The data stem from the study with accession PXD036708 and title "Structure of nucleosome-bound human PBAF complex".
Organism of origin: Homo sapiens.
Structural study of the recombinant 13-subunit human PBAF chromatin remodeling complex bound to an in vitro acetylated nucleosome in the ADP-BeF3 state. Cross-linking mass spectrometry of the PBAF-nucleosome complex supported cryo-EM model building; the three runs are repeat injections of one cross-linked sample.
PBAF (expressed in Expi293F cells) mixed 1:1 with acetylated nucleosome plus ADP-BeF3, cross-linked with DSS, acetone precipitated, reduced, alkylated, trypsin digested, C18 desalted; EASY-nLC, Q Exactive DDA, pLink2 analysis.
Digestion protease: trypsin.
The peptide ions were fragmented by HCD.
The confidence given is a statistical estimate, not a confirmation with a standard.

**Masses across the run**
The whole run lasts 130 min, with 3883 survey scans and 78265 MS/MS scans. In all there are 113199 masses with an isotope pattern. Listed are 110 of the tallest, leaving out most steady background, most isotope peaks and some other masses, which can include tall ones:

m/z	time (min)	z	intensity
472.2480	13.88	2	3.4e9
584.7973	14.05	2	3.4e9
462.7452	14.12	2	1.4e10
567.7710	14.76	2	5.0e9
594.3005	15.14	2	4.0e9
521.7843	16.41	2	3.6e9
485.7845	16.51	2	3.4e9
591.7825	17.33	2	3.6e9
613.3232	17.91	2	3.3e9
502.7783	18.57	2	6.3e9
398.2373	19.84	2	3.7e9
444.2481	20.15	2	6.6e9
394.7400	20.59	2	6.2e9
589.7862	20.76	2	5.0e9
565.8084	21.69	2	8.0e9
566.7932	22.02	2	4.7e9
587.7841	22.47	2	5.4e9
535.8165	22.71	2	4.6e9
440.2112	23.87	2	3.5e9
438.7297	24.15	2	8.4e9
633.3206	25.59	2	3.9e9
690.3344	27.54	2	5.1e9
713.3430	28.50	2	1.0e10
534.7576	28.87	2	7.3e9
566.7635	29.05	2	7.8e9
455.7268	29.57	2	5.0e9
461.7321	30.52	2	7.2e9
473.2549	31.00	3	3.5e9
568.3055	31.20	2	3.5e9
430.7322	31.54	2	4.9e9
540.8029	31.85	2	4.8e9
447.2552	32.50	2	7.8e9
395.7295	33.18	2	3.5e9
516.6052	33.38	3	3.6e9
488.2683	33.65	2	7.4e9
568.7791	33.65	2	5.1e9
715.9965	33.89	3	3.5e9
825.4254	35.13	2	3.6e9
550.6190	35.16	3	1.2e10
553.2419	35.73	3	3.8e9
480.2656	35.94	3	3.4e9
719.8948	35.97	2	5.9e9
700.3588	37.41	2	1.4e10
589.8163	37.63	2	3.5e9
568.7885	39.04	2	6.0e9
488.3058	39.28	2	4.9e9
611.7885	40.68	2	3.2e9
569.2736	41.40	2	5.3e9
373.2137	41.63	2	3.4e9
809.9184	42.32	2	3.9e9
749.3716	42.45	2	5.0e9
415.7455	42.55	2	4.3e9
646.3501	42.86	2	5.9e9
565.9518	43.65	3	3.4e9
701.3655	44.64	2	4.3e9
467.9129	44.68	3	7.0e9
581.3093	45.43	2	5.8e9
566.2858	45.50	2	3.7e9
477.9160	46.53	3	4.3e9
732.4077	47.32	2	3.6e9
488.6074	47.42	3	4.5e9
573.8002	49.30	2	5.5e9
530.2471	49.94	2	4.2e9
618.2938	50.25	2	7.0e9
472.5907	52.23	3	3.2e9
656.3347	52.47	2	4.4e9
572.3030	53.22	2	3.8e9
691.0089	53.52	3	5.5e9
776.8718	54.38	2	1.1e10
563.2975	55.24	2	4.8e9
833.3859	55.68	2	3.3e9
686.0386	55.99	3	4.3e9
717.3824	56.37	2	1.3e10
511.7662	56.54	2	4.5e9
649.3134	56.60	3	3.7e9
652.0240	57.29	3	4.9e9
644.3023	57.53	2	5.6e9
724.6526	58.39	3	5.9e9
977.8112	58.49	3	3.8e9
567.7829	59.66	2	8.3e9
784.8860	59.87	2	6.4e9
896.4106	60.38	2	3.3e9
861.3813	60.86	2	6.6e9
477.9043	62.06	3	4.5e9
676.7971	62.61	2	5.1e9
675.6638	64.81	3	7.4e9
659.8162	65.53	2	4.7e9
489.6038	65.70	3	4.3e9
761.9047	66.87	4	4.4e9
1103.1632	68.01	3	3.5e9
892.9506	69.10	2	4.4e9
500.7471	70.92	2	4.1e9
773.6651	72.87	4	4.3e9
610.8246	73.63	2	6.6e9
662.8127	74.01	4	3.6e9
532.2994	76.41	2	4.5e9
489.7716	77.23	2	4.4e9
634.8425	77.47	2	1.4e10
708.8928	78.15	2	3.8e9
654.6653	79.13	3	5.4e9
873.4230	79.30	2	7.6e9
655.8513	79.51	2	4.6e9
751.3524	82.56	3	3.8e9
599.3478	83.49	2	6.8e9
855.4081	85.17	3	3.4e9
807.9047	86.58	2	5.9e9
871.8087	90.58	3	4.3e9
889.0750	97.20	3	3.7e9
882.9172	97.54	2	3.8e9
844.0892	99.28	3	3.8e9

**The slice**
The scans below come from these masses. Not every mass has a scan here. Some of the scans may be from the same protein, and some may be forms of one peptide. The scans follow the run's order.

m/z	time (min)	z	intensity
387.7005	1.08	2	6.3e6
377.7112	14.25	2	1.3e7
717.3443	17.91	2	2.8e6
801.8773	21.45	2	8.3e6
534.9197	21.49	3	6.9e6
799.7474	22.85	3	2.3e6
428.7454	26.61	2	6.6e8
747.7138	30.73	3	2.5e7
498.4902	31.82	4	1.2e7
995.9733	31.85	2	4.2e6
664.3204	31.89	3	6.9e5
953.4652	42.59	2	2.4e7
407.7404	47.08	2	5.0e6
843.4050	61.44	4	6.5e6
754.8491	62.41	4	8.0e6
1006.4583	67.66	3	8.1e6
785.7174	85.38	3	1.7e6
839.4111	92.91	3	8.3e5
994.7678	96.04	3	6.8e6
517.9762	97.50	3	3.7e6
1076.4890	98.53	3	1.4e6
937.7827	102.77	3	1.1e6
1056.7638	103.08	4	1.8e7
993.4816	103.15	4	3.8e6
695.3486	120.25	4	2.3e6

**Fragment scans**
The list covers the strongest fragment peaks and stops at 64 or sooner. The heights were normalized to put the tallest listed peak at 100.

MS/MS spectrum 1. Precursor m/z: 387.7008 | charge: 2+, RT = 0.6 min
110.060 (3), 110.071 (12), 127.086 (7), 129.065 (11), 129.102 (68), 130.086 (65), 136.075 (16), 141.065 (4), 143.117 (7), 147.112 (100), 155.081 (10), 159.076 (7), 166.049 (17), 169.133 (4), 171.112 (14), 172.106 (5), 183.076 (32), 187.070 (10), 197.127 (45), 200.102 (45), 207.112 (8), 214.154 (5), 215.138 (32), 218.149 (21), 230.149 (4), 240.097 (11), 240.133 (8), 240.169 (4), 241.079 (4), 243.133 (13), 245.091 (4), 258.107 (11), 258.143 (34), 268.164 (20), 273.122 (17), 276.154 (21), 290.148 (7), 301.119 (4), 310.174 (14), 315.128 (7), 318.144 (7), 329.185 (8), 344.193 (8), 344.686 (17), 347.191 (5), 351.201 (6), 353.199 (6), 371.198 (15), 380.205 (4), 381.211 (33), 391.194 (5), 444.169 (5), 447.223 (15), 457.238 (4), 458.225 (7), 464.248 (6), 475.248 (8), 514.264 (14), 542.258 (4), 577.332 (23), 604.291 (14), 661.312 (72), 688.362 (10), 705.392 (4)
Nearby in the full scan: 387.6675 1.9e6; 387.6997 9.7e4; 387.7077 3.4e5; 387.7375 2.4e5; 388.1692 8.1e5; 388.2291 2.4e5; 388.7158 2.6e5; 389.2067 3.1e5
Peak assignments: 147.112 y(1), 661.312 y(6), 129.102 y(1)-H2O, 130.086 y(1)-NH3, 218.149 y(2), 604.291 y(5), 171.112 b(2), 475.248 y(4), 143.117 a(2), 315.128 internal-GEQ, 458.225 y(4)-NH3, 347.191 y(3), 444.169 internal-GEQE, 457.238 y(4)-H2O
Leading candidate: LGEQEAK, 99%

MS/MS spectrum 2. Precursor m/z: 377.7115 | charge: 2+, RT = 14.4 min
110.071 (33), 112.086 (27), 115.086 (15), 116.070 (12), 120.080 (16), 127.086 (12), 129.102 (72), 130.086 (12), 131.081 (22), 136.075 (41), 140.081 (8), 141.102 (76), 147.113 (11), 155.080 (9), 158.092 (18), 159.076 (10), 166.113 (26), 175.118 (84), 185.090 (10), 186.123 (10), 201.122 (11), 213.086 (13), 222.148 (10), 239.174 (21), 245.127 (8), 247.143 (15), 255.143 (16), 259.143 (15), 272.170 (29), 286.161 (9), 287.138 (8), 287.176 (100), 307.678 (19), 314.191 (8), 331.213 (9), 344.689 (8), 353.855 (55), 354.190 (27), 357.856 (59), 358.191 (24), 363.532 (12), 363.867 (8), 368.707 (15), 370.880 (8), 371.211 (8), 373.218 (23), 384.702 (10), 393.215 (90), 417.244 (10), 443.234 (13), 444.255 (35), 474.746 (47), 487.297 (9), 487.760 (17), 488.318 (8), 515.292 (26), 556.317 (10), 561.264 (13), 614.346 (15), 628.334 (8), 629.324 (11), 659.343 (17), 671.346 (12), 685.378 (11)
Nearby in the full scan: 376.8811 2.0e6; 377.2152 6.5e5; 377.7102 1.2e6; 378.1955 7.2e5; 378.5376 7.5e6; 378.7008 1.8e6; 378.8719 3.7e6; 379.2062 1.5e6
Peak assignments: no assignments
Leading candidate: no confident match

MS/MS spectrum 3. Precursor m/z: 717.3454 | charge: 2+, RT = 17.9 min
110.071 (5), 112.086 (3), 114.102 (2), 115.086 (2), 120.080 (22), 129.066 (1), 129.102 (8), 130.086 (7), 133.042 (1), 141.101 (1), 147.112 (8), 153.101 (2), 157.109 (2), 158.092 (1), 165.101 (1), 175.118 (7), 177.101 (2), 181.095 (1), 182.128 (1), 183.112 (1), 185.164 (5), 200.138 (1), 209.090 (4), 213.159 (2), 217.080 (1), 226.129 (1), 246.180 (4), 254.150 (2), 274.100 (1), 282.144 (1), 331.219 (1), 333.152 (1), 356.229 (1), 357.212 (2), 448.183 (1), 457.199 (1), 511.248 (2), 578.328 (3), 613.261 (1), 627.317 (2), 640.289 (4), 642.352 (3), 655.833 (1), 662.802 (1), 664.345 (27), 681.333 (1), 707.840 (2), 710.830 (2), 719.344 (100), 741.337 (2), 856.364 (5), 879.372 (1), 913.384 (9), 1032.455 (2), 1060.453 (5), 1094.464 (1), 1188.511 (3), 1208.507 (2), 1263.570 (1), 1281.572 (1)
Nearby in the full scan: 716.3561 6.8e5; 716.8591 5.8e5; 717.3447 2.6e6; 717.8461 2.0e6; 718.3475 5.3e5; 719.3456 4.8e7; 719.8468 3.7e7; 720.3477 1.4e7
Peak assignments: 120.080 imm F, 913.384 b(9), 147.112 y(1), 129.102 y(1)-H2O, 130.086 y(1)-NH3, 856.364 b(8), 1060.453 b(10), 246.180 y(2), 640.289 b(6), 1188.511 b(11), 578.328 y(5), 357.212 y(3)-NH3, 153.101 a(2), 511.248 b(5), 1032.455 a(10), 254.150 a(3), 741.337 b(7), 282.144 b(3), 181.095 b(2), 356.229 y(3)-H2O, 274.100 internal-TDG, 333.152 internal-GFQ, 448.183 internal-DGFQ
Leading candidate: T[Dehydrated]PTTQETDGFQVK, 45% / TPT[Dehydrated]TQETDGFQVK, 10% / TPTT[Dehydrated]QETDGFQVK, 10% / TPTTQET[Dehydrated]DGFQVK, 5%
Localization is not certain.

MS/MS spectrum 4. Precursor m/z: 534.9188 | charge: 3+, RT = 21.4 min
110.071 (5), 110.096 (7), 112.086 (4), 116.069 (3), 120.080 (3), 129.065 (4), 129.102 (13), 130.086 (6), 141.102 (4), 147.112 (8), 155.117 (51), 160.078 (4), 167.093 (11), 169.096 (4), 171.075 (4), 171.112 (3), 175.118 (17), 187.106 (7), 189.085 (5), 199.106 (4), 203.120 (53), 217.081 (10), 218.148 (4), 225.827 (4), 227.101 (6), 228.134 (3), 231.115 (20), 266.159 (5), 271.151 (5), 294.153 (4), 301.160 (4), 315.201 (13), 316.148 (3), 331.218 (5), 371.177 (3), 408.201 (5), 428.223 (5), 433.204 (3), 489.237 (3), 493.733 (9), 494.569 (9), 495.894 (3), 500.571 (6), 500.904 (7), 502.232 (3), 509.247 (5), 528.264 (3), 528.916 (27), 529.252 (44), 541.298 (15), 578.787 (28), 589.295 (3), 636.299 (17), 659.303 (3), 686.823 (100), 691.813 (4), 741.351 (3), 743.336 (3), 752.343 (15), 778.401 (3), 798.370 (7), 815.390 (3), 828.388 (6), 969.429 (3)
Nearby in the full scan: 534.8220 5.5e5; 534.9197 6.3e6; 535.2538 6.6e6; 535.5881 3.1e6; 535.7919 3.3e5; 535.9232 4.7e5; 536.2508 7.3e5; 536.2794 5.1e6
Peak assignments: 686.823 y(12)++, 203.120 a(2), 529.252 y(9)++, 578.787 y(10)++, 528.916 parent-H2O+++, 231.115 b(2), 636.299 y(11)++, 175.118 y(1), 752.343 y(13)++, 217.081 internal-TD, 493.733 y(8)++, 798.370 y(6)-NH3, 227.101 internal-PE, 331.218 y(2), 189.085 internal-TD-CO, 408.201 y(6)++, 112.086 imm R-NH3, 199.106 internal-PE-CO, 129.065 internal-AG, 815.390 y(6), 316.148 internal-TDV, 969.429 y(8)-NH3, 743.336 y(13)-H2O++, 171.112 internal-VA, 228.134 internal-VAG
Leading candidate: VMTDVAGNPEEERR, 99%

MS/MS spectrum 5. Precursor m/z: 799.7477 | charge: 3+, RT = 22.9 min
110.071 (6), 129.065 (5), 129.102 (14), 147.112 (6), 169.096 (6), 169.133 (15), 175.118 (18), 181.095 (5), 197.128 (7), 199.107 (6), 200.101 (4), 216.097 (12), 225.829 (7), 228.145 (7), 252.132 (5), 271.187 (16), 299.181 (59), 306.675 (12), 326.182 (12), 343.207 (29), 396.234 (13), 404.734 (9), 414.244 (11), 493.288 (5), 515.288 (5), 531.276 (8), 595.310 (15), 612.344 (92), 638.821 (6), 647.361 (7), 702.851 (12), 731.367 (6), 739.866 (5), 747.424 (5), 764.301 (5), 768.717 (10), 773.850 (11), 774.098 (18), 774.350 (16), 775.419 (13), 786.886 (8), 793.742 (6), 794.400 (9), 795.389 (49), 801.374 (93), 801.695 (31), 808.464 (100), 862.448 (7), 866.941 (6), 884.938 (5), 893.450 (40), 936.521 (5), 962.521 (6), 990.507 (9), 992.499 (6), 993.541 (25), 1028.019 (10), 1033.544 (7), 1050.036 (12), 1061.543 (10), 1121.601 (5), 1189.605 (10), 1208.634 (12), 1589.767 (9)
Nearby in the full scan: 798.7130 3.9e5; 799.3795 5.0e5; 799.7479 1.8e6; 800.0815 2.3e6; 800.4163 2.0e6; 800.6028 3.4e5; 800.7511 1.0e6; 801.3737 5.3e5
Peak assignments: 808.464 y(8), 612.344 y(6), 299.181 b(3), 795.389 b(16)++, 893.450 b(18)++, 343.207 y(3), 993.541 y(10), 175.118 y(1), 271.187 a(3), 595.310 b(12)++, 169.133 internal-PV-CO, 775.419 b(8), 396.234 b(4), 1208.634 y(12), 326.182 y(3)-NH3, 216.097 internal-QS, 306.675 y(6)++, 702.851 b(14)++, 1050.036 y(21)++, 414.244 y(4), 1061.543 b(11), 1028.019 b(21)++, 1189.605 b(12), 1589.767 b(16), 990.507 b(10), 404.734 y(8)++, 531.276 b(11)++, 1033.544 a(11), 647.361 b(7), 197.128 internal-PV, 228.145 b(2), 862.448 b(9), 793.742 parent-H2O+++, 731.367 b(15)++, 638.821 b(13)++, 866.941 y(17)-H2O++, 199.107 internal-PT, 992.499 b(20)++, 169.096 internal-AP, 252.132 internal-PPG, 936.521 y(9), 747.424 a(8), 181.095 internal-PT-H2O, 493.288 b(5), 1121.601 y(11), 884.938 b(18)-NH3++, 515.288 y(5), 200.101 internal-QA
Leading candidate: RAAPPPGQSQAQSQGQPVPTAPAR, 99%

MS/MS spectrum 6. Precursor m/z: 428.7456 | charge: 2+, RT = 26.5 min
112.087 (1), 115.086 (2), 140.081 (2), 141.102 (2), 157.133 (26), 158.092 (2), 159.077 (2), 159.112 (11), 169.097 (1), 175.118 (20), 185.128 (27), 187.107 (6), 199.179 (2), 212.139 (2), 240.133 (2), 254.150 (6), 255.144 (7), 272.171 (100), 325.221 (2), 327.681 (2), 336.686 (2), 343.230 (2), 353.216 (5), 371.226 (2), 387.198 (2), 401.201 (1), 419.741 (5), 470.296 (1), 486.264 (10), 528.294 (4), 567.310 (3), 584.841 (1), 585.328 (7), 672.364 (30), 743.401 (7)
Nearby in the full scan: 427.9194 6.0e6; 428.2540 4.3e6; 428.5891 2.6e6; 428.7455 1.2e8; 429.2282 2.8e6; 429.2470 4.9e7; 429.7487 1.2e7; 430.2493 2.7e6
Peak assignments: 272.171 y(2), 175.118 y(1), 743.401 y(6), 255.144 y(2)-NH3, 585.328 b(5), 419.741 parent-H2O++, 567.310 b(5)-H2O, 387.198 y(3), 158.092 y(1)-NH3, 112.087 imm R-NH3, 470.296 b(4)
Leading candidate: LDKLDPR, 65%

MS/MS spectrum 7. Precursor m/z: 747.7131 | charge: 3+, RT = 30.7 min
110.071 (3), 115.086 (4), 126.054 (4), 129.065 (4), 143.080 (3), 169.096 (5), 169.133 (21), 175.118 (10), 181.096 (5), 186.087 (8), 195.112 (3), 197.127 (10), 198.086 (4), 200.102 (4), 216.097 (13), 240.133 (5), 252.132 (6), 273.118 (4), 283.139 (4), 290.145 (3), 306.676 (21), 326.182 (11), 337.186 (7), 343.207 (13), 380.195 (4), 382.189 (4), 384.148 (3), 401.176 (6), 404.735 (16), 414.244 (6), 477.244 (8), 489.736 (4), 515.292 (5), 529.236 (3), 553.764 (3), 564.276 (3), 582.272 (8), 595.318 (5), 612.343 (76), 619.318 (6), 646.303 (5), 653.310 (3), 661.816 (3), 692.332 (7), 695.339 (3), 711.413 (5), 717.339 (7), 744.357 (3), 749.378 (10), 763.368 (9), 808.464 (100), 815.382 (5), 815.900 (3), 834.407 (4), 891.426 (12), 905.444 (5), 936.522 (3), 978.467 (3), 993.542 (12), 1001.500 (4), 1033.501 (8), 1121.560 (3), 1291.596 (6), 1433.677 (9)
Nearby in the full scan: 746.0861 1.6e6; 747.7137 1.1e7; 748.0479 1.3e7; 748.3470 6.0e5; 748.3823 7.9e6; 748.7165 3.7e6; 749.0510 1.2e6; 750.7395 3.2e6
Compared with scan 5, this peptide measures about 156.10 Da lighter. Recurring here: that scan's y(4), y(5), y(6), y(6)++, y(8), y(8)++, y(9) and y(10). Moved by the same mass: that scan's b(3) to 143.080 (b(2) here), b(4) to 240.133 (b(3) here), b(5) to 337.186 (b(4) here), b(8) to 619.318 (b(7) here), b(10) to 834.407 (b(9) here).
Peak assignments: 808.464 y(8), 612.343 y(6), 306.676 y(6)++, 169.133 internal-PV-CO, 404.735 y(8)++, 343.207 y(3), 216.097 internal-QS, 993.542 y(10), 326.182 y(3)-NH3, 175.118 y(1), 197.127 internal-PV, 1433.677 b(15), 477.244 internal-PPPGQ, 1033.501 b(11), 186.087 internal-GQ, 337.186 b(4), 401.176 internal-GQSQ, 414.244 y(4), 619.318 b(7), 252.132 internal-PPG, 595.318 y(6)-NH3, 515.292 y(5), 905.444 b(10), 240.133 b(3), 169.096 internal-AP, 711.413 y(7), 115.086 a(2), 273.118 internal-GQS, 834.407 b(9), 198.086 internal-QS-H2O, 283.139 internal-PGQ, 200.102 internal-QA, 1001.500 y(20)++, 143.080 b(2), 936.522 y(9), 564.276 internal-PPPGQS, 195.112 internal-PP
Leading candidate: AAPPPGQSQAQSQGQPVPTAPAR, 99%

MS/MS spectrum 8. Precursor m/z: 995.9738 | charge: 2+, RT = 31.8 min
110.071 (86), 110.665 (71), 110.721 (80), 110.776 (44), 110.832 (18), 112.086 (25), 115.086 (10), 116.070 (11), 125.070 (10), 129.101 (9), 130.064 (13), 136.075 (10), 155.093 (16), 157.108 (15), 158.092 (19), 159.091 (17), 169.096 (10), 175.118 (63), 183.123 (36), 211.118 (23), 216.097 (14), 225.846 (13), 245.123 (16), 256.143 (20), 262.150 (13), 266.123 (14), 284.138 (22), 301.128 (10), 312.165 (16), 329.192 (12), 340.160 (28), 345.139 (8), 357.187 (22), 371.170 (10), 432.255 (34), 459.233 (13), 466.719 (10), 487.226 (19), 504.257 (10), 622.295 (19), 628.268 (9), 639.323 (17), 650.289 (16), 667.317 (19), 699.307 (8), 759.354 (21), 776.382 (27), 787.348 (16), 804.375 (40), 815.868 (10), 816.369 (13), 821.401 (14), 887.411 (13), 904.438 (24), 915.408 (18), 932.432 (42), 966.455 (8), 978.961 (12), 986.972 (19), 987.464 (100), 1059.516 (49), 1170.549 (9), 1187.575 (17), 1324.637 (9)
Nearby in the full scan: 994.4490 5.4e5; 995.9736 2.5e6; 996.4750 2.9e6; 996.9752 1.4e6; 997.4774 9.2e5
Peak assignments: 987.464 parent-NH3++, 110.071 imm H, 175.118 y(1), 1059.516 y(9), 932.432 b(7), 804.375 b(6), 432.255 y(4), 340.160 b(3)-NH3, 776.382 y(7), 112.086 imm R-NH3, 904.438 a(7), 211.118 b(2)-NH3, 284.138 internal-PW, 357.187 b(3), 759.354 y(7)-NH3, 256.143 internal-PW-CO, 667.317 b(5), 158.092 y(1)-NH3, 487.226 b(4)-NH3, 986.972 parent-H2O++, 915.408 b(7)-NH3, 159.091 imm W, 1187.575 y(10), 639.323 a(5), 245.123 y(2)-NH3, 650.289 b(5)-NH3, 787.348 b(6)-NH3, 157.108 y(1)-H2O, 216.097 internal-SQ, 266.123 internal-HQ, 262.150 y(2), 816.369 b(13)++ 13C, 329.192 a(3), 136.075 imm Y, 301.128 internal-YH, 371.170 internal-PWS, 504.257 b(4), 815.868 b(13)++, 1324.637 y(11), 628.268 internal-PWSQE, 1170.549 y(10)-NH3, 699.307 internal-PWSQEA, 345.139 internal-SQE
Leading candidate: RAEFYHQPWSQEAVSR, 99%

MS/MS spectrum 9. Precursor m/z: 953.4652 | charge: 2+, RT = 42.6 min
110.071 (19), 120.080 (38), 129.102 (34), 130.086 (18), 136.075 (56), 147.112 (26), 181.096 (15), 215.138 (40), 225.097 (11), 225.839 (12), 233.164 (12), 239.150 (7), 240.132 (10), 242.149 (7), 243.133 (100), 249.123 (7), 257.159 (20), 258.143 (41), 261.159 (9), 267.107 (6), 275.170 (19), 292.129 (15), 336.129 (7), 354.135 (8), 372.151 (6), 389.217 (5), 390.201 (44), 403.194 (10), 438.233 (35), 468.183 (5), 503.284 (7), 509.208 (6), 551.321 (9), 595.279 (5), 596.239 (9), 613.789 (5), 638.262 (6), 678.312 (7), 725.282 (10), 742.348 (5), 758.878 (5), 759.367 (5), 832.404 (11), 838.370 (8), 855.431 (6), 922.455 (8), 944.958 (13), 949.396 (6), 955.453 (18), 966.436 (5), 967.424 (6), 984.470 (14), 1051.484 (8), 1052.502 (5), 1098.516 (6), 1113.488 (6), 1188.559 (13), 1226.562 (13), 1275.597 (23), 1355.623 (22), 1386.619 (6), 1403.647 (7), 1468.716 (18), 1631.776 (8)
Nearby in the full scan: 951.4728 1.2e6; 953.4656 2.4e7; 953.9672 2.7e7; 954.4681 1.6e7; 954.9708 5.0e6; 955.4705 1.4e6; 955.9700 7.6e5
Peak assignments: 243.133 b(2), 136.075 imm Y, 390.201 b(3), 258.143 y(2)-NH3, 215.138 a(2), 120.080 imm F, 438.233 y(3), 129.102 y(1)-H2O, 147.112 y(1), 1275.597 y(10), 1355.623 b(11), 257.159 y(2)-H2O, 110.071 imm H, 275.170 y(2), 130.086 y(1)-NH3, 1468.716 b(12), 292.129 internal-YQ, 984.470 b(8), 1188.559 y(9), 944.958 parent-NH3++, 1226.562 b(10), 233.164 internal-FL-CO, 225.097 internal-SH, 832.404 y(13)++, 261.159 internal-FL, 551.321 y(4), 922.455 y(7), 1631.776 b(13), 678.312 b(11)++, 242.149 internal-LQ, 1403.647 y(11), 503.284 b(4), 1098.516 b(9), 267.107 internal-HE, 855.431 b(7), 372.151 internal-ENQ, 1386.619 y(11)-NH3, 509.208 internal-HENQ, 389.217 internal-FLQ, 468.183 internal-SHEN, 758.878 y(12)++, 613.789 b(10)++
Leading candidate: IEFLQSHENQEIYQK, 99%

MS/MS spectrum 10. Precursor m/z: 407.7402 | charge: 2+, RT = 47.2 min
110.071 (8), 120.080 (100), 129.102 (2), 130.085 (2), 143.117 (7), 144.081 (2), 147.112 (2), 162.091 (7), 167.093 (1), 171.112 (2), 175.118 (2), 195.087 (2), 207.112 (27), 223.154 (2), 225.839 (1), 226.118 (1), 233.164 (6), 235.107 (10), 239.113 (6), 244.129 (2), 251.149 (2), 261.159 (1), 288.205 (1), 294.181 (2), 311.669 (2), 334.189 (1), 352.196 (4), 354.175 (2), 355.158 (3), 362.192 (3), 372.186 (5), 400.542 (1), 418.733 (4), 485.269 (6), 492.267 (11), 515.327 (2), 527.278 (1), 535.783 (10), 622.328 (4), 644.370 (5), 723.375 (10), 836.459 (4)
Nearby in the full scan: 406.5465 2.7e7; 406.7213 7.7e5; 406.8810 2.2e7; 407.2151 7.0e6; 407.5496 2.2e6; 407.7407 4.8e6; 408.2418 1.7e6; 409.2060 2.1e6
Peak assignments: 143.117 a(2), 644.370 y(5), 175.118 y(1), 515.327 y(4), 171.112 b(2), 288.205 y(2), 527.278 b(5)
Leading candidate: GLENILR, 45%

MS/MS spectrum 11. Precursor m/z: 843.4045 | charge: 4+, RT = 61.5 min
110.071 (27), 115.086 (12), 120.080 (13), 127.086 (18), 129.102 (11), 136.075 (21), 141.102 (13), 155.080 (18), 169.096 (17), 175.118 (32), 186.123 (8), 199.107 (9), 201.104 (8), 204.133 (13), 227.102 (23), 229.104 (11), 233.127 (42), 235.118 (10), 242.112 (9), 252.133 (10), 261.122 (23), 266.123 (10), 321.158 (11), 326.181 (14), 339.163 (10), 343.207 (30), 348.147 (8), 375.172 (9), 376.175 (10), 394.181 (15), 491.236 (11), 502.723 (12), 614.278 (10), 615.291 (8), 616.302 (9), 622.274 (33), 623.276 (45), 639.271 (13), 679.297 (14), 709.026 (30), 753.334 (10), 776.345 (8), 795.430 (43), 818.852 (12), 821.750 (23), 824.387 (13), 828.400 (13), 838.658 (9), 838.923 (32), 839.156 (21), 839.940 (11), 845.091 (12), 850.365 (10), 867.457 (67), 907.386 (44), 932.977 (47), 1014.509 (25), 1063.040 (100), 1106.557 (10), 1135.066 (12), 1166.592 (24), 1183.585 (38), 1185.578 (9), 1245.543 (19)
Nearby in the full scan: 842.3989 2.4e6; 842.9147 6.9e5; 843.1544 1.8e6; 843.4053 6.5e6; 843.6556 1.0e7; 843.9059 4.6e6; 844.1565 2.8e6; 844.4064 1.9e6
Peak assignments: 1063.040 y(21)++, 867.457 y(18)++, 932.977 y(19)++, 623.276 b(13)++, 907.386 b(9), 795.430 y(16)++, 233.127 internal-PY-CO, 1183.585 y(24)++, 622.274 b(6), 175.118 y(1), 343.207 y(3), 709.026 y(21)+++, 110.071 imm H, 1014.509 y(20)++, 1166.592 y(12), 261.122 internal-PY, 227.102 internal-EP, 821.750 y(25)+++, 136.075 imm Y, 1245.543 b(13), 127.086 internal-GP-CO, 155.080 internal-GP, 169.096 internal-AP, 394.181 internal-HQGA, 326.181 y(3)-NH3, 141.102 internal-AP-CO, 824.387 b(25)+++, 828.400 y(8), 1135.066 y(23)++, 818.852 b(16)++, 502.723 b(10)++, 491.236 internal-PHQGA, 850.365 b(8), 339.163 internal-PPGS, 235.118 internal-PH, 252.133 internal-GPP, 1106.557 y(22)++, 266.123 internal-HQ, 753.334 b(15)++, 242.112 internal-PGS, 838.658 parent-H2O++++, 199.107 internal-EP-CO, 348.147 b(3)-H2O, 201.104 a(2)
Leading candidate: MPHQGAPMGPPGSPYMGSPAVRPGLAPAGMEPAR picked at isotope +1, 99%

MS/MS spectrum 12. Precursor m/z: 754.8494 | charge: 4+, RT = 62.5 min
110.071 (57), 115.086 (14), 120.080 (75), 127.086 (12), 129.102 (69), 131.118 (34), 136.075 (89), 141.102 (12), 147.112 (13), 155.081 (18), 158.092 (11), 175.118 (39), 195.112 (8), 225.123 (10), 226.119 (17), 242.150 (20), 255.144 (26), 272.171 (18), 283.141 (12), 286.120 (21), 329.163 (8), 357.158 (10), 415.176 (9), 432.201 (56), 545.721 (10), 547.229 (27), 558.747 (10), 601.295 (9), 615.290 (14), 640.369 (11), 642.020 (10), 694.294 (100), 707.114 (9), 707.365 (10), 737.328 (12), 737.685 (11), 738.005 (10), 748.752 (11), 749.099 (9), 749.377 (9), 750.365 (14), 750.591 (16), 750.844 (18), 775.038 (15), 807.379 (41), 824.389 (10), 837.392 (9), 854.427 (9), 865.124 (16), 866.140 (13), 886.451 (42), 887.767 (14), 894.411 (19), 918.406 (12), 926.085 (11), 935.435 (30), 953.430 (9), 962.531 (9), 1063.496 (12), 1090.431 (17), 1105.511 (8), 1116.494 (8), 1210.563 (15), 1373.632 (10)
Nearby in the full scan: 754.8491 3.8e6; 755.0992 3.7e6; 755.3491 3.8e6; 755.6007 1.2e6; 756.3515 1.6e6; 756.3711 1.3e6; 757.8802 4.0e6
Peak assignments: 694.294 y(5), 136.075 imm Y, 120.080 imm F, 110.071 imm H, 432.201 y(3), 807.379 y(6), 175.118 y(1), 935.435 y(7), 547.229 y(4), 255.144 y(2)-NH3, 242.150 b(2), 894.411 y(14)++, 750.844 parent-NH3++++ 13C, 272.171 y(2), 750.591 parent-NH3++++, 1210.563 y(9), 775.038 b(19)+++, 615.290 b(10)++, 918.406 y(7)-NH3, 1063.496 y(8), 158.092 y(1)-NH3, 225.123 b(2)-NH3, 558.747 b(9)++, 1373.632 y(10), 824.389 b(7), 953.430 b(8), 415.176 y(3)-NH3, 837.392 y(13)++, 1116.494 b(9), 1105.511 b(18)++
Leading candidate: LQDSHDKEYINGDKYFQQIFDC[Carbamidomethyl]PR, 99%

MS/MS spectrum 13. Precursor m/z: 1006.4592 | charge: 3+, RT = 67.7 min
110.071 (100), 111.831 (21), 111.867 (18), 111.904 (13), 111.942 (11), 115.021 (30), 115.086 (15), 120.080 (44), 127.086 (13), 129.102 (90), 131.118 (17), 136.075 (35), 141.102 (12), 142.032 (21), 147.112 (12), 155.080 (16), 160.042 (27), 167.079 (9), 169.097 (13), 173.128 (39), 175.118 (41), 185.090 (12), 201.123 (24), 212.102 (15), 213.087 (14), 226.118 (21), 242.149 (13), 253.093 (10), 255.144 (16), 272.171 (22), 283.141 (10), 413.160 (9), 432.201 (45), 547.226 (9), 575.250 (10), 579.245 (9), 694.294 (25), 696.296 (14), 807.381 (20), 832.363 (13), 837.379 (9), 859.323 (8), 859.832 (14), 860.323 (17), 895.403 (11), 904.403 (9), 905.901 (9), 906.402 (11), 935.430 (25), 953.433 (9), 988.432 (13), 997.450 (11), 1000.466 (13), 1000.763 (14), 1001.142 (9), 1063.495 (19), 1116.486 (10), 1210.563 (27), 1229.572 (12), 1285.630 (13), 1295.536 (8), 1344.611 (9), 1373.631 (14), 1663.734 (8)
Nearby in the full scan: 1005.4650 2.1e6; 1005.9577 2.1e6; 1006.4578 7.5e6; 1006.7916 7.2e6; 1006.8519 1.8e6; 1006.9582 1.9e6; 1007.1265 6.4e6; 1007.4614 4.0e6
Against scan 12, the neutral mass is about 0.99 Da heavier. The peaks in common include scan 12's y(4), y(5), y(6), y(7), y(8), y(9), y(10) and y(13)++.
Peak assignments: 110.071 imm H, 432.201 y(3), 120.080 imm F, 175.118 y(1), 136.075 imm Y, 1210.563 y(9), 935.430 y(7), 694.294 y(5), 272.171 y(2), 807.381 y(6), 1063.495 y(8), 255.144 y(2)-NH3, 1373.631 y(10), 696.296 b(6), 242.149 b(2), 1000.466 parent-H2O+++, 1229.572 b(10), 895.403 b(15)-H2O++, 253.093 internal-HD, 1116.486 b(9), 953.433 b(8), 904.403 b(15)++, 837.379 y(13)++, 547.226 y(4), 1344.611 b(11)
Leading candidate: LQDSHDKEYIN[Deamidated]GDKYFQQIFDC[Carbamidomethyl]PR, 98%

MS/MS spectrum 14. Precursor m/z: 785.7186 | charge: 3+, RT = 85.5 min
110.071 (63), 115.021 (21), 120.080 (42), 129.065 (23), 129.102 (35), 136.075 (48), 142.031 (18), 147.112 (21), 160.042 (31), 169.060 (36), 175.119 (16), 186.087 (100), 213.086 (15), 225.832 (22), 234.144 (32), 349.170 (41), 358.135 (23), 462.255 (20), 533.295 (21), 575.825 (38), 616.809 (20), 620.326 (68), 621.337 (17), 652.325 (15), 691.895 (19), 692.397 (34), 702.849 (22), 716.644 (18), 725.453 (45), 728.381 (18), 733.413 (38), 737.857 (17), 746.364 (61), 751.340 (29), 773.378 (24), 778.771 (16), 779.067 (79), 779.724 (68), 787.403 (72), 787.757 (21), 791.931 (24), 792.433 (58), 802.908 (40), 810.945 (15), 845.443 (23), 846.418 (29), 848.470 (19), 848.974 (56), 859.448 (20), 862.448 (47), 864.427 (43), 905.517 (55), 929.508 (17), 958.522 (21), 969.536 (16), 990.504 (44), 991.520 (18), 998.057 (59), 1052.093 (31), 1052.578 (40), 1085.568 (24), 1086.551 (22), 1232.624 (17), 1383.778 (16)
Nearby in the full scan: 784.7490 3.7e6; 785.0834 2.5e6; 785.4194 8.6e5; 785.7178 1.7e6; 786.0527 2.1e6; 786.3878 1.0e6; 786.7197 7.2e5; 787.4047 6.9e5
Peak assignments: 186.087 b(2), 620.326 y(6), 746.364 y(14)++, 862.448 y(8), 990.504 y(9), 864.427 b(8), 120.080 imm F, 349.170 y(3), 802.908 y(15)++, 733.413 y(7), 169.060 b(2)-NH3, 129.102 y(1)-H2O, 234.144 y(2), 751.340 b(7), 846.418 b(8)-H2O, 702.849 y(13)++, 147.112 y(1), 533.295 y(5), 616.809 y(11)++, 859.448 y(16)++, 462.255 y(4), 737.857 y(14)-NH3++, 652.325 y(12)++
Leading candidate: GQMSSFLLSTANQQEISALDSK, 99%

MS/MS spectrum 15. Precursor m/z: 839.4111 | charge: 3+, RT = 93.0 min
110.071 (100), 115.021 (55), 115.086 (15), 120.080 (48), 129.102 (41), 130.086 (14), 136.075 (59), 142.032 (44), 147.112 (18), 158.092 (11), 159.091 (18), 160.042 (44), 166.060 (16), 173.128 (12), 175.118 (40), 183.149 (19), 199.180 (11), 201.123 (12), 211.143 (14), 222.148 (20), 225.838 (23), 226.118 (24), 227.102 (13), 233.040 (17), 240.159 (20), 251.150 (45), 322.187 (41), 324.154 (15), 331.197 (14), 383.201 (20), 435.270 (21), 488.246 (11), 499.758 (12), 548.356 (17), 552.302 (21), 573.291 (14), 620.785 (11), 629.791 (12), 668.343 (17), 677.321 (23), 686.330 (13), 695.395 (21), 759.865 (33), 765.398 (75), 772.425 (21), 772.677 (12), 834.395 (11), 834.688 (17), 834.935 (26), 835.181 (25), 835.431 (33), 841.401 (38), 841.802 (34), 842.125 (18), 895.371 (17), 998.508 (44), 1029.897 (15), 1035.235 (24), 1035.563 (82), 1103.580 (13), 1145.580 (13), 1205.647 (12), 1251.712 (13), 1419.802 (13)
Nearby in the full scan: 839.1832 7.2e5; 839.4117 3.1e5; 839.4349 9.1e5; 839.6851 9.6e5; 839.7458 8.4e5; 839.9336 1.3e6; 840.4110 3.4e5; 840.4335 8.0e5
Peak assignments: 110.071 imm H, 136.075 imm Y, 120.080 imm F, 998.508 y(9), 129.102 y(1)-H2O, 759.865 b(12)++, 677.321 b(11)-H2O++, 147.112 y(1), 130.086 y(1)-NH3, 573.291 y(10)++, 331.197 y(3), 686.330 b(11)++, 1145.580 y(10), 629.791 b(10)++, 499.758 y(9)++, 620.785 b(10)-H2O++
Leading candidate: HREDIEDYISLFPLDDVQPSK, 90%

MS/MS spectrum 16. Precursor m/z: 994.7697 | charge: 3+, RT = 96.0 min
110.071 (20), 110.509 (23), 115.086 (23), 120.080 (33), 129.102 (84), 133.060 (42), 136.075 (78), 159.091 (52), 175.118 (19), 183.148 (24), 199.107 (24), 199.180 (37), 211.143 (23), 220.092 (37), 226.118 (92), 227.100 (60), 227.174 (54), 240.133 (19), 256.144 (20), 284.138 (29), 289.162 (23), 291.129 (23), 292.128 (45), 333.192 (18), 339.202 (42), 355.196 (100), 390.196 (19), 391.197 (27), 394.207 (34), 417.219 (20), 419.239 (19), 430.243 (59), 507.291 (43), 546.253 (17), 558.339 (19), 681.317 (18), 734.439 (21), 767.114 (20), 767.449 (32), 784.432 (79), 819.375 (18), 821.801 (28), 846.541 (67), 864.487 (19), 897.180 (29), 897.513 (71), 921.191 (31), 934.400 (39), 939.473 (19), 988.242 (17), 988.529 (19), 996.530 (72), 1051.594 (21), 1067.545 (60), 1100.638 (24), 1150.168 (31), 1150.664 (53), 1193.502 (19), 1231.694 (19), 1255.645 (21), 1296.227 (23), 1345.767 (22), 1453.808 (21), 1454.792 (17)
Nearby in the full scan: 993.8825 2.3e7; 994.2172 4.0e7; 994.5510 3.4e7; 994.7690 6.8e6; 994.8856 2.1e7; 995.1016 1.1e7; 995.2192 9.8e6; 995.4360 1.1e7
Peak assignments: 159.091 imm W, 934.400 y(8), 120.080 imm F, 289.162 y(3), 110.071 imm H, 417.219 y(4), 939.473 b(9), 1193.502 y(10), 175.118 y(1), 819.375 y(7)
Leading candidate: TAGPHTQFVQWFMEEC[Carbamidomethyl]VDC[Carbamidomethyl]LEQGGR, 90%

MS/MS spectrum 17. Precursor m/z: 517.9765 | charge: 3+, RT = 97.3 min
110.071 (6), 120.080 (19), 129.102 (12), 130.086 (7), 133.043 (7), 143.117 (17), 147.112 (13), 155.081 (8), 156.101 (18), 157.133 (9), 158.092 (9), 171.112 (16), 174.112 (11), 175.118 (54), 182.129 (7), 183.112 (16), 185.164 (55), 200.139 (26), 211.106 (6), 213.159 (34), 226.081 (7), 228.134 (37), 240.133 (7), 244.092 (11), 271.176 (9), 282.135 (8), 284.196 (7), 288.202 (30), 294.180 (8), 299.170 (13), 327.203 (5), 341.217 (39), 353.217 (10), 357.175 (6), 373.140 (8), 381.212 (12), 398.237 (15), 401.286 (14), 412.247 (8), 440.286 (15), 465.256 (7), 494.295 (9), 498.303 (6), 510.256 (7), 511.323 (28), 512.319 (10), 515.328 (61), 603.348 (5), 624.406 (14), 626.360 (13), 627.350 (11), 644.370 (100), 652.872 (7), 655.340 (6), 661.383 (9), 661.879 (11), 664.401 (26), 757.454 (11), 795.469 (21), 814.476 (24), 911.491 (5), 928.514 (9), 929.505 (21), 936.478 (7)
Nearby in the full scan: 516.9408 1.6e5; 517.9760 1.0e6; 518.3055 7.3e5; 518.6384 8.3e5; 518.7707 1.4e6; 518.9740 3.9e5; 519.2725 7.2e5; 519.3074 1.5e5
Peak assignments: 644.370 y(5), 515.328 y(4), 185.164 a(2), 175.118 y(1), 341.217 b(3), 228.134 internal-VQ, 213.159 b(2), 288.202 y(2), 511.323 b(5), 200.139 internal-VQ-CO, 814.476 y(7), 795.469 b(8), 143.117 internal-VA-CO, 171.112 internal-VA, 398.237 internal-VQVA, 440.286 b(4), 624.406 b(6), 401.286 y(3), 626.360 y(5)-H2O, 299.170 internal-QVA, 661.879 y(12)-NH3++, 244.092 internal-EN, 627.350 y(5)-NH3, 757.454 y(6), 271.176 y(2)-NH3, 928.514 y(8), 661.383 y(12)-H2O++, 158.092 y(1)-NH3, 494.295 b(5)-NH3, 284.196 internal-VAL, 226.081 internal-EN-H2O, 498.303 y(4)-NH3, 357.175 internal-LEN, 911.491 y(8)-NH3, 327.203 internal-VQV
Leading candidate: IVQVALNGLENILR, 99%

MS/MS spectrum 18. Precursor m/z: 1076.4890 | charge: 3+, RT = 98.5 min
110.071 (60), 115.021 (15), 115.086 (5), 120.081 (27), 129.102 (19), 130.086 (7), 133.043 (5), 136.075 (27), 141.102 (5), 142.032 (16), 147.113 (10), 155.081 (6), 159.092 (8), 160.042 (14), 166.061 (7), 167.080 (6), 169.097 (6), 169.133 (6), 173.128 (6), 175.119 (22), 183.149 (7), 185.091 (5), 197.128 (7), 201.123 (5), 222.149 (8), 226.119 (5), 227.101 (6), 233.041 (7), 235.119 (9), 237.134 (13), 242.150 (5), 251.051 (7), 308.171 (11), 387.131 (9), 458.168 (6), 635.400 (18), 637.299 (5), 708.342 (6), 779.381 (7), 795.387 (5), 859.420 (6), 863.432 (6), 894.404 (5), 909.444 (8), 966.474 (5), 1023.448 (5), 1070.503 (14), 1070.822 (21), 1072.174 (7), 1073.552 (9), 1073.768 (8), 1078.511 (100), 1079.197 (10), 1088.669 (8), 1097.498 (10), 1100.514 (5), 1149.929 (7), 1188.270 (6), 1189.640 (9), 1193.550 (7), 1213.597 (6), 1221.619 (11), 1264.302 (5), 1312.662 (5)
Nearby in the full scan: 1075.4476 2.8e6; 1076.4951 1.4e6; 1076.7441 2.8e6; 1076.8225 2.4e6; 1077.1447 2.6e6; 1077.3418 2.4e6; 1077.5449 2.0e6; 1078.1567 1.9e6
Peak assignments: no assignments
Leading candidate: no confident match

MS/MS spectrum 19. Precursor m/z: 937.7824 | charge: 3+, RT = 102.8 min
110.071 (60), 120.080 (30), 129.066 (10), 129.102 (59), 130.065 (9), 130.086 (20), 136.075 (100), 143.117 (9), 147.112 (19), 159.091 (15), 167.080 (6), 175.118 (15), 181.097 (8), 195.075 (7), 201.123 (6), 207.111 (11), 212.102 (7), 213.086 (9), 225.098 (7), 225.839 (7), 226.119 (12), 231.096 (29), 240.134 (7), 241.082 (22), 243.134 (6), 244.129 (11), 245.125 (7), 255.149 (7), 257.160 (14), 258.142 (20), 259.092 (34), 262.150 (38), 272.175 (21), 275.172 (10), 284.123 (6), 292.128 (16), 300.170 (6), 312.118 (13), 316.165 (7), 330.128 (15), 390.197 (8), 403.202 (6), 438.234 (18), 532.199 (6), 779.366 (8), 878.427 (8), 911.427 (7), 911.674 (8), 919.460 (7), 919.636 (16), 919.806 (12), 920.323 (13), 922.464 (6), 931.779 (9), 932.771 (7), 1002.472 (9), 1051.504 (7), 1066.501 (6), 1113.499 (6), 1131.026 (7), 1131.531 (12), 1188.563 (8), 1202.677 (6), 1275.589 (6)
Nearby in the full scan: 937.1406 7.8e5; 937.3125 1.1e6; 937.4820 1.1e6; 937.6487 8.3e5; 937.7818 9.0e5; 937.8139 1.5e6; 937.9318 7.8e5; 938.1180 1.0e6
Relative to scan 9, the neutral mass is about 905.41 Da heavier. The peaks in common include scan 9's y(1), y(2), y(3), y(7), y(9) and y(10). Moved by the same mass, divided by the ion's charge: scan 9's b(10)++ to 1066.501 (b(18)++ here), b(11)++ to 1131.026 (b(19)++ here).
Peak assignments: 136.075 imm Y, 110.071 imm H, 129.102 y(1)-H2O, 259.092 b(2), 120.080 imm F, 231.096 a(2), 241.082 b(2)-H2O, 258.142 y(2)-NH3, 130.086 y(1)-NH3, 147.112 y(1), 438.234 y(3), 292.128 internal-YQ, 330.128 b(3), 257.160 y(2)-H2O, 312.118 b(3)-H2O, 1131.531 b(10)-NH3, 244.129 internal-DK, 275.172 y(2), 931.779 parent-H2O+++, 1002.472 b(17)++, 1188.563 y(9), 225.098 internal-SH, 1131.026 b(19)++, 1051.504 y(8), 532.199 b(5)-H2O, 1275.589 y(10), 922.464 y(7), 1066.501 b(18)++, 243.134 internal-IE
Leading candidate: EEAYGLDKIEFLQSHENQEIYQK, 99%

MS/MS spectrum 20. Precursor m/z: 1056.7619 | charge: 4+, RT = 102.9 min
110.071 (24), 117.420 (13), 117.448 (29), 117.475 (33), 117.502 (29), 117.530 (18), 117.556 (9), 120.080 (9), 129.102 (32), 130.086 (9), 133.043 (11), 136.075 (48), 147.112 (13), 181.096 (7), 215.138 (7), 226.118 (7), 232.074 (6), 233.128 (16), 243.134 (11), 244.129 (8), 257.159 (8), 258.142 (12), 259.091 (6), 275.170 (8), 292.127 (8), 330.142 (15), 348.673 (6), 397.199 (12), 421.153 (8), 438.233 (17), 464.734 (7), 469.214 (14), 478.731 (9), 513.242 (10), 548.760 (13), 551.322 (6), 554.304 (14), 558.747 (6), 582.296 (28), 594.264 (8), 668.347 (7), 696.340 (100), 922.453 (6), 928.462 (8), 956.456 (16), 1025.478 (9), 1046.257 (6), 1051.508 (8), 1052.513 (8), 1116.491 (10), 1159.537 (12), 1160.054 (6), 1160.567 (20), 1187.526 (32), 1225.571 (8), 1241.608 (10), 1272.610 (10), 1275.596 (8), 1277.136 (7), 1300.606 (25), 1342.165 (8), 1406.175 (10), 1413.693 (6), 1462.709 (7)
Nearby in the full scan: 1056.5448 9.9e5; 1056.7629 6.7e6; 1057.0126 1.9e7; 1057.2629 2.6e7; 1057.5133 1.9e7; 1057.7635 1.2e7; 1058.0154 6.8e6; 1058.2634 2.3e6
Compared with scan 19, this peptide measures about 1412.69 Da heavier. The peaks in common include scan 19's y(1), y(2), y(3), y(7), y(8) and y(10).
Peak assignments: 696.340 b(7), 136.075 imm Y, 1187.526 b(11), 129.102 y(1)-H2O, 582.296 b(6), 1300.606 b(12), 110.071 imm H, 438.233 y(3), 956.456 b(9), 554.304 a(6), 469.214 b(5), 147.112 y(1), 258.142 y(2)-NH3, 397.199 b(8)++, 243.134 internal-IE, 133.043 imm C(cam), 1406.175 y(23)++, 1241.608 y(20)++, 1272.610 b(23)-NH3++, 1116.491 b(10), 120.080 imm F, 130.086 y(1)-NH3, 478.731 b(9)++, 928.462 a(9), 1052.513 parent-NH3++++, 421.153 internal-PYC[Carbamidomethyl], 292.127 internal-YQ, 244.129 internal-DK, 257.159 y(2)-H2O, 1051.508 y(8), 275.170 y(2), 594.264 b(11)++, 1275.596 y(10), 668.347 a(7), 215.138 internal-IE-CO, 1277.136 y(21)++, 1462.709 y(24)++, 259.091 internal-EE, 922.453 y(7), 1413.693 b(13), 348.673 b(7)++, 558.747 b(10)++, 551.322 y(4), 232.074 internal-C[Carbamidomethyl]A, 1160.054 b(21)++
Leading candidate: RN[Ammonia-loss]GTGINPYC[Carbamidomethyl]ALIEEAYGLDKIEFLQSHENQEIYQK, 70%

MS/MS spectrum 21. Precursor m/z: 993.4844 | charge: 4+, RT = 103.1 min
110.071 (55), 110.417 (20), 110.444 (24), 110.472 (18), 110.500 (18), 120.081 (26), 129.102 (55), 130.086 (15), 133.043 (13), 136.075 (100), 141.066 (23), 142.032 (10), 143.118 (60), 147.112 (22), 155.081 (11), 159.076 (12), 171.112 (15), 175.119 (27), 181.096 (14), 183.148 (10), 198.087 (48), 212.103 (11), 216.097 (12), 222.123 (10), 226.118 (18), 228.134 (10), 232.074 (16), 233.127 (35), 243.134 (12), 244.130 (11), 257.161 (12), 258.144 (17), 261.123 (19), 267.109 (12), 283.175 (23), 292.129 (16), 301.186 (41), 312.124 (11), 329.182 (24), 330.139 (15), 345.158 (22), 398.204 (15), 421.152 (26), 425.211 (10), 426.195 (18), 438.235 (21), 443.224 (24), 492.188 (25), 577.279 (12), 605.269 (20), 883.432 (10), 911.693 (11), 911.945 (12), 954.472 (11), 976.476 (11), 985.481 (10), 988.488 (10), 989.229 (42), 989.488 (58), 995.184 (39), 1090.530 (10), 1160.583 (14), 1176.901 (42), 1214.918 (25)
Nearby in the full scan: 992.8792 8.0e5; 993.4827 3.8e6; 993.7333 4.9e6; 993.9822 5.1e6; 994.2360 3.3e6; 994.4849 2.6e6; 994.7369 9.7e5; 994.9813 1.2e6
Peak assignments: 136.075 imm Y, 989.488 parent-NH3++++ 13C, 110.071 imm H, 129.102 y(1)-H2O, 198.087 b(3)-H2O, 1176.901 y(29)+++, 989.229 parent-NH3++++, 301.186 a(4), 421.152 internal-PYC[Carbamidomethyl], 120.081 imm F, 1214.918 y(30)+++, 492.188 internal-PYC[Carbamidomethyl]A, 443.224 b(5), 329.182 b(4), 141.066 b(2)-H2O, 345.158 internal-C[Carbamidomethyl]AL, 147.112 y(1), 438.235 y(3), 426.195 b(5)-NH3, 258.144 y(2)-NH3, 292.129 internal-AYG, 130.086 y(1)-NH3, 1160.583 b(11), 133.043 imm C(cam), 159.076 b(2), 216.097 b(3), 257.161 y(2)-H2O, 425.211 b(5)-H2O
Leading candidate: GTGINPYC[Carbamidomethyl]ALIEEAYGLDKIEFLQSHENQEIYQK, 60%

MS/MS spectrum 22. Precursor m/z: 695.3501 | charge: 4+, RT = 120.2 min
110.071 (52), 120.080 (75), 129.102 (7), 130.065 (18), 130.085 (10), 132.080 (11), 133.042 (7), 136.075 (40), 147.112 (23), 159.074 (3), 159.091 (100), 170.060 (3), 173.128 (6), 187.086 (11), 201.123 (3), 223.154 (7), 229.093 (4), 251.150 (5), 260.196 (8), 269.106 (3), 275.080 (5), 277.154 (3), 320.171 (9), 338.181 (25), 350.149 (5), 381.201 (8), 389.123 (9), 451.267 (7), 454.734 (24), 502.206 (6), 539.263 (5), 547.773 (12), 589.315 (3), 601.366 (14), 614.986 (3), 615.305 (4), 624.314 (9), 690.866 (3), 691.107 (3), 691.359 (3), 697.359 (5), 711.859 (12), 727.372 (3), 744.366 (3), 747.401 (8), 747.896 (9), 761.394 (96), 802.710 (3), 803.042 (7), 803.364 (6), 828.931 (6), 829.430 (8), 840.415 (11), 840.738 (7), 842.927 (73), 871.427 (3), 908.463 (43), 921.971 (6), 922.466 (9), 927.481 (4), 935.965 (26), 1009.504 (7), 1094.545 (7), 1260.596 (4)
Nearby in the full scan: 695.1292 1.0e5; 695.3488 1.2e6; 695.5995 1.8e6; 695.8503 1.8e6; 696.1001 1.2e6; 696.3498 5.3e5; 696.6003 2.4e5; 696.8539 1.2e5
Peak assignments: 159.091 imm W, 761.394 y(6), 120.080 imm F, 842.927 b(15)++, 110.071 imm H, 908.463 y(7), 136.075 imm Y, 935.965 b(16)++, 338.181 b(3), 454.734 y(7)++, 147.112 y(1), 601.366 y(5), 547.773 y(8)++, 711.859 b(13)++, 130.085 y(1)-NH3, 320.171 b(3)-H2O, 624.314 b(16)+++, 389.123 internal-C[Carbamidomethyl]NN, 381.201 y(6)++, 260.196 y(2), 129.102 y(1)-H2O, 133.042 imm C(cam), 1094.545 y(8), 451.267 b(4), 223.154 internal-IH-CO, 1009.504 b(17)++, 803.042 b(20)+++ 13C, 173.128 a(2), 502.206 internal-C[Carbamidomethyl]NNL, 251.150 internal-IH, 350.149 internal-YW, 539.263 y(8)-NH3++, 275.080 internal-C[Carbamidomethyl]N, 927.481 b(8), 229.093 internal-NN, 589.315 b(10)++, 744.366 y(6)-NH3, 269.106 internal-HM, 802.710 b(20)+++, 201.123 b(2)
Leading candidate: SIHIFDTLLHMGGVYWFC[Carbamidomethyl]NNLIK, 99%

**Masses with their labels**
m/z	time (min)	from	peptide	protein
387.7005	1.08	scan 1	LGEQEAK	KPNA1
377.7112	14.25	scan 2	unassigned	-
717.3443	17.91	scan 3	T[Dehydrated]PTTQETDGFQVK (only a guess)	SMARCD3, if the peptide is right
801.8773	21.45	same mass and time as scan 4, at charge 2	VMTDVAGNPEEERR	SMARCD3
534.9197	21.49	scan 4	VMTDVAGNPEEERR	SMARCD3
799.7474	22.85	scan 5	RAAPPPGQSQAQSQGQPVPTAPAR	SMARCD3
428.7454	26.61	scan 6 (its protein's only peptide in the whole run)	LDKLDPR (uncertain)	PPP1R17, if the peptide is right (rests on one peptide)
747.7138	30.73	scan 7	AAPPPGQSQAQSQGQPVPTAPAR	SMARCD3
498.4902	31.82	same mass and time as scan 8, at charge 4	RAEFYHQPWSQEAVSR	SMARCD3
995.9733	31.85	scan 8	RAEFYHQPWSQEAVSR	SMARCD3
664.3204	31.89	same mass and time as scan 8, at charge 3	RAEFYHQPWSQEAVSR	SMARCD3
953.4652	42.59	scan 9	IEFLQSHENQEIYQK	KPNA1 (or a close relative)
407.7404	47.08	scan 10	GLENILR (only a guess)	KPNA1 (or a close relative), if the peptide is right
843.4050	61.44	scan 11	MPHQGAPMGPPGSPYMGSPAVRPGLAPAGMEPAR picked at isotope +1	SMARCD3
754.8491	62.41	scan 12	LQDSHDKEYINGDKYFQQIFDC[Carbamidomethyl]PR	SMARCD3
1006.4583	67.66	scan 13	LQDSHDKEYIN[Deamidated]GDKYFQQIFDC[Carbamidomethyl]PR	SMARCD3
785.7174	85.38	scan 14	GQMSSFLLSTANQQEISALDSK	SMARCD3
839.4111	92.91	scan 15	HREDIEDYISLFPLDDVQPSK	MED24
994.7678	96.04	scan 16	TAGPHTQFVQWFMEEC[Carbamidomethyl]VDC[Carbamidomethyl]LEQGGR	MED24
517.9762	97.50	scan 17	IVQVALNGLENILR	KPNA1 (or a close relative)
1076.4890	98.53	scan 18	unassigned	-
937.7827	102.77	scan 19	EEAYGLDKIEFLQSHENQEIYQK	KPNA1 (or a close relative)
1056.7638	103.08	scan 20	RN[Ammonia-loss]GTGINPYC[Carbamidomethyl]ALIEEAYGLDKIEFLQSHENQEIYQK (uncertain)	KPNA1, if the peptide is right
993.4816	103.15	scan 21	GTGINPYC[Carbamidomethyl]ALIEEAYGLDKIEFLQSHENQEIYQK (uncertain)	KPNA1, if the peptide is right
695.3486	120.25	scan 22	SIHIFDTLLHMGGVYWFC[Carbamidomethyl]NNLIK	MED24

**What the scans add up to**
- Scans 1, 9, 17 and 19: 4 peptides of Importin subunit alpha-5 (KPNA1, P52294). These scans cover residues 439-459 and 473-495 of its 538 residues. 3 of the peptides could also come from a close relative. Scans 10, 20 and 21 may belong here too.
- Scans 4, 5, 7, 8, 11, 12, 13 and 14: 7 peptides of SWI/SNF-related matrix-associated actin-dependent regulator of chromatin subfamily D member 3 (SMARCD3, Q6STE5). These scans cover residues 36-69, 71-94, 296-319, 370-391 and 433-461 of its 483 residues. Scan 3 may belong here too.
- Scans 15, 16 and 22: 3 peptides of Mediator of RNA polymerase II transcription subunit 24 (MED24, O75448). These scans cover residues 728-750, 836-856 and 916-940 of its 989 residues.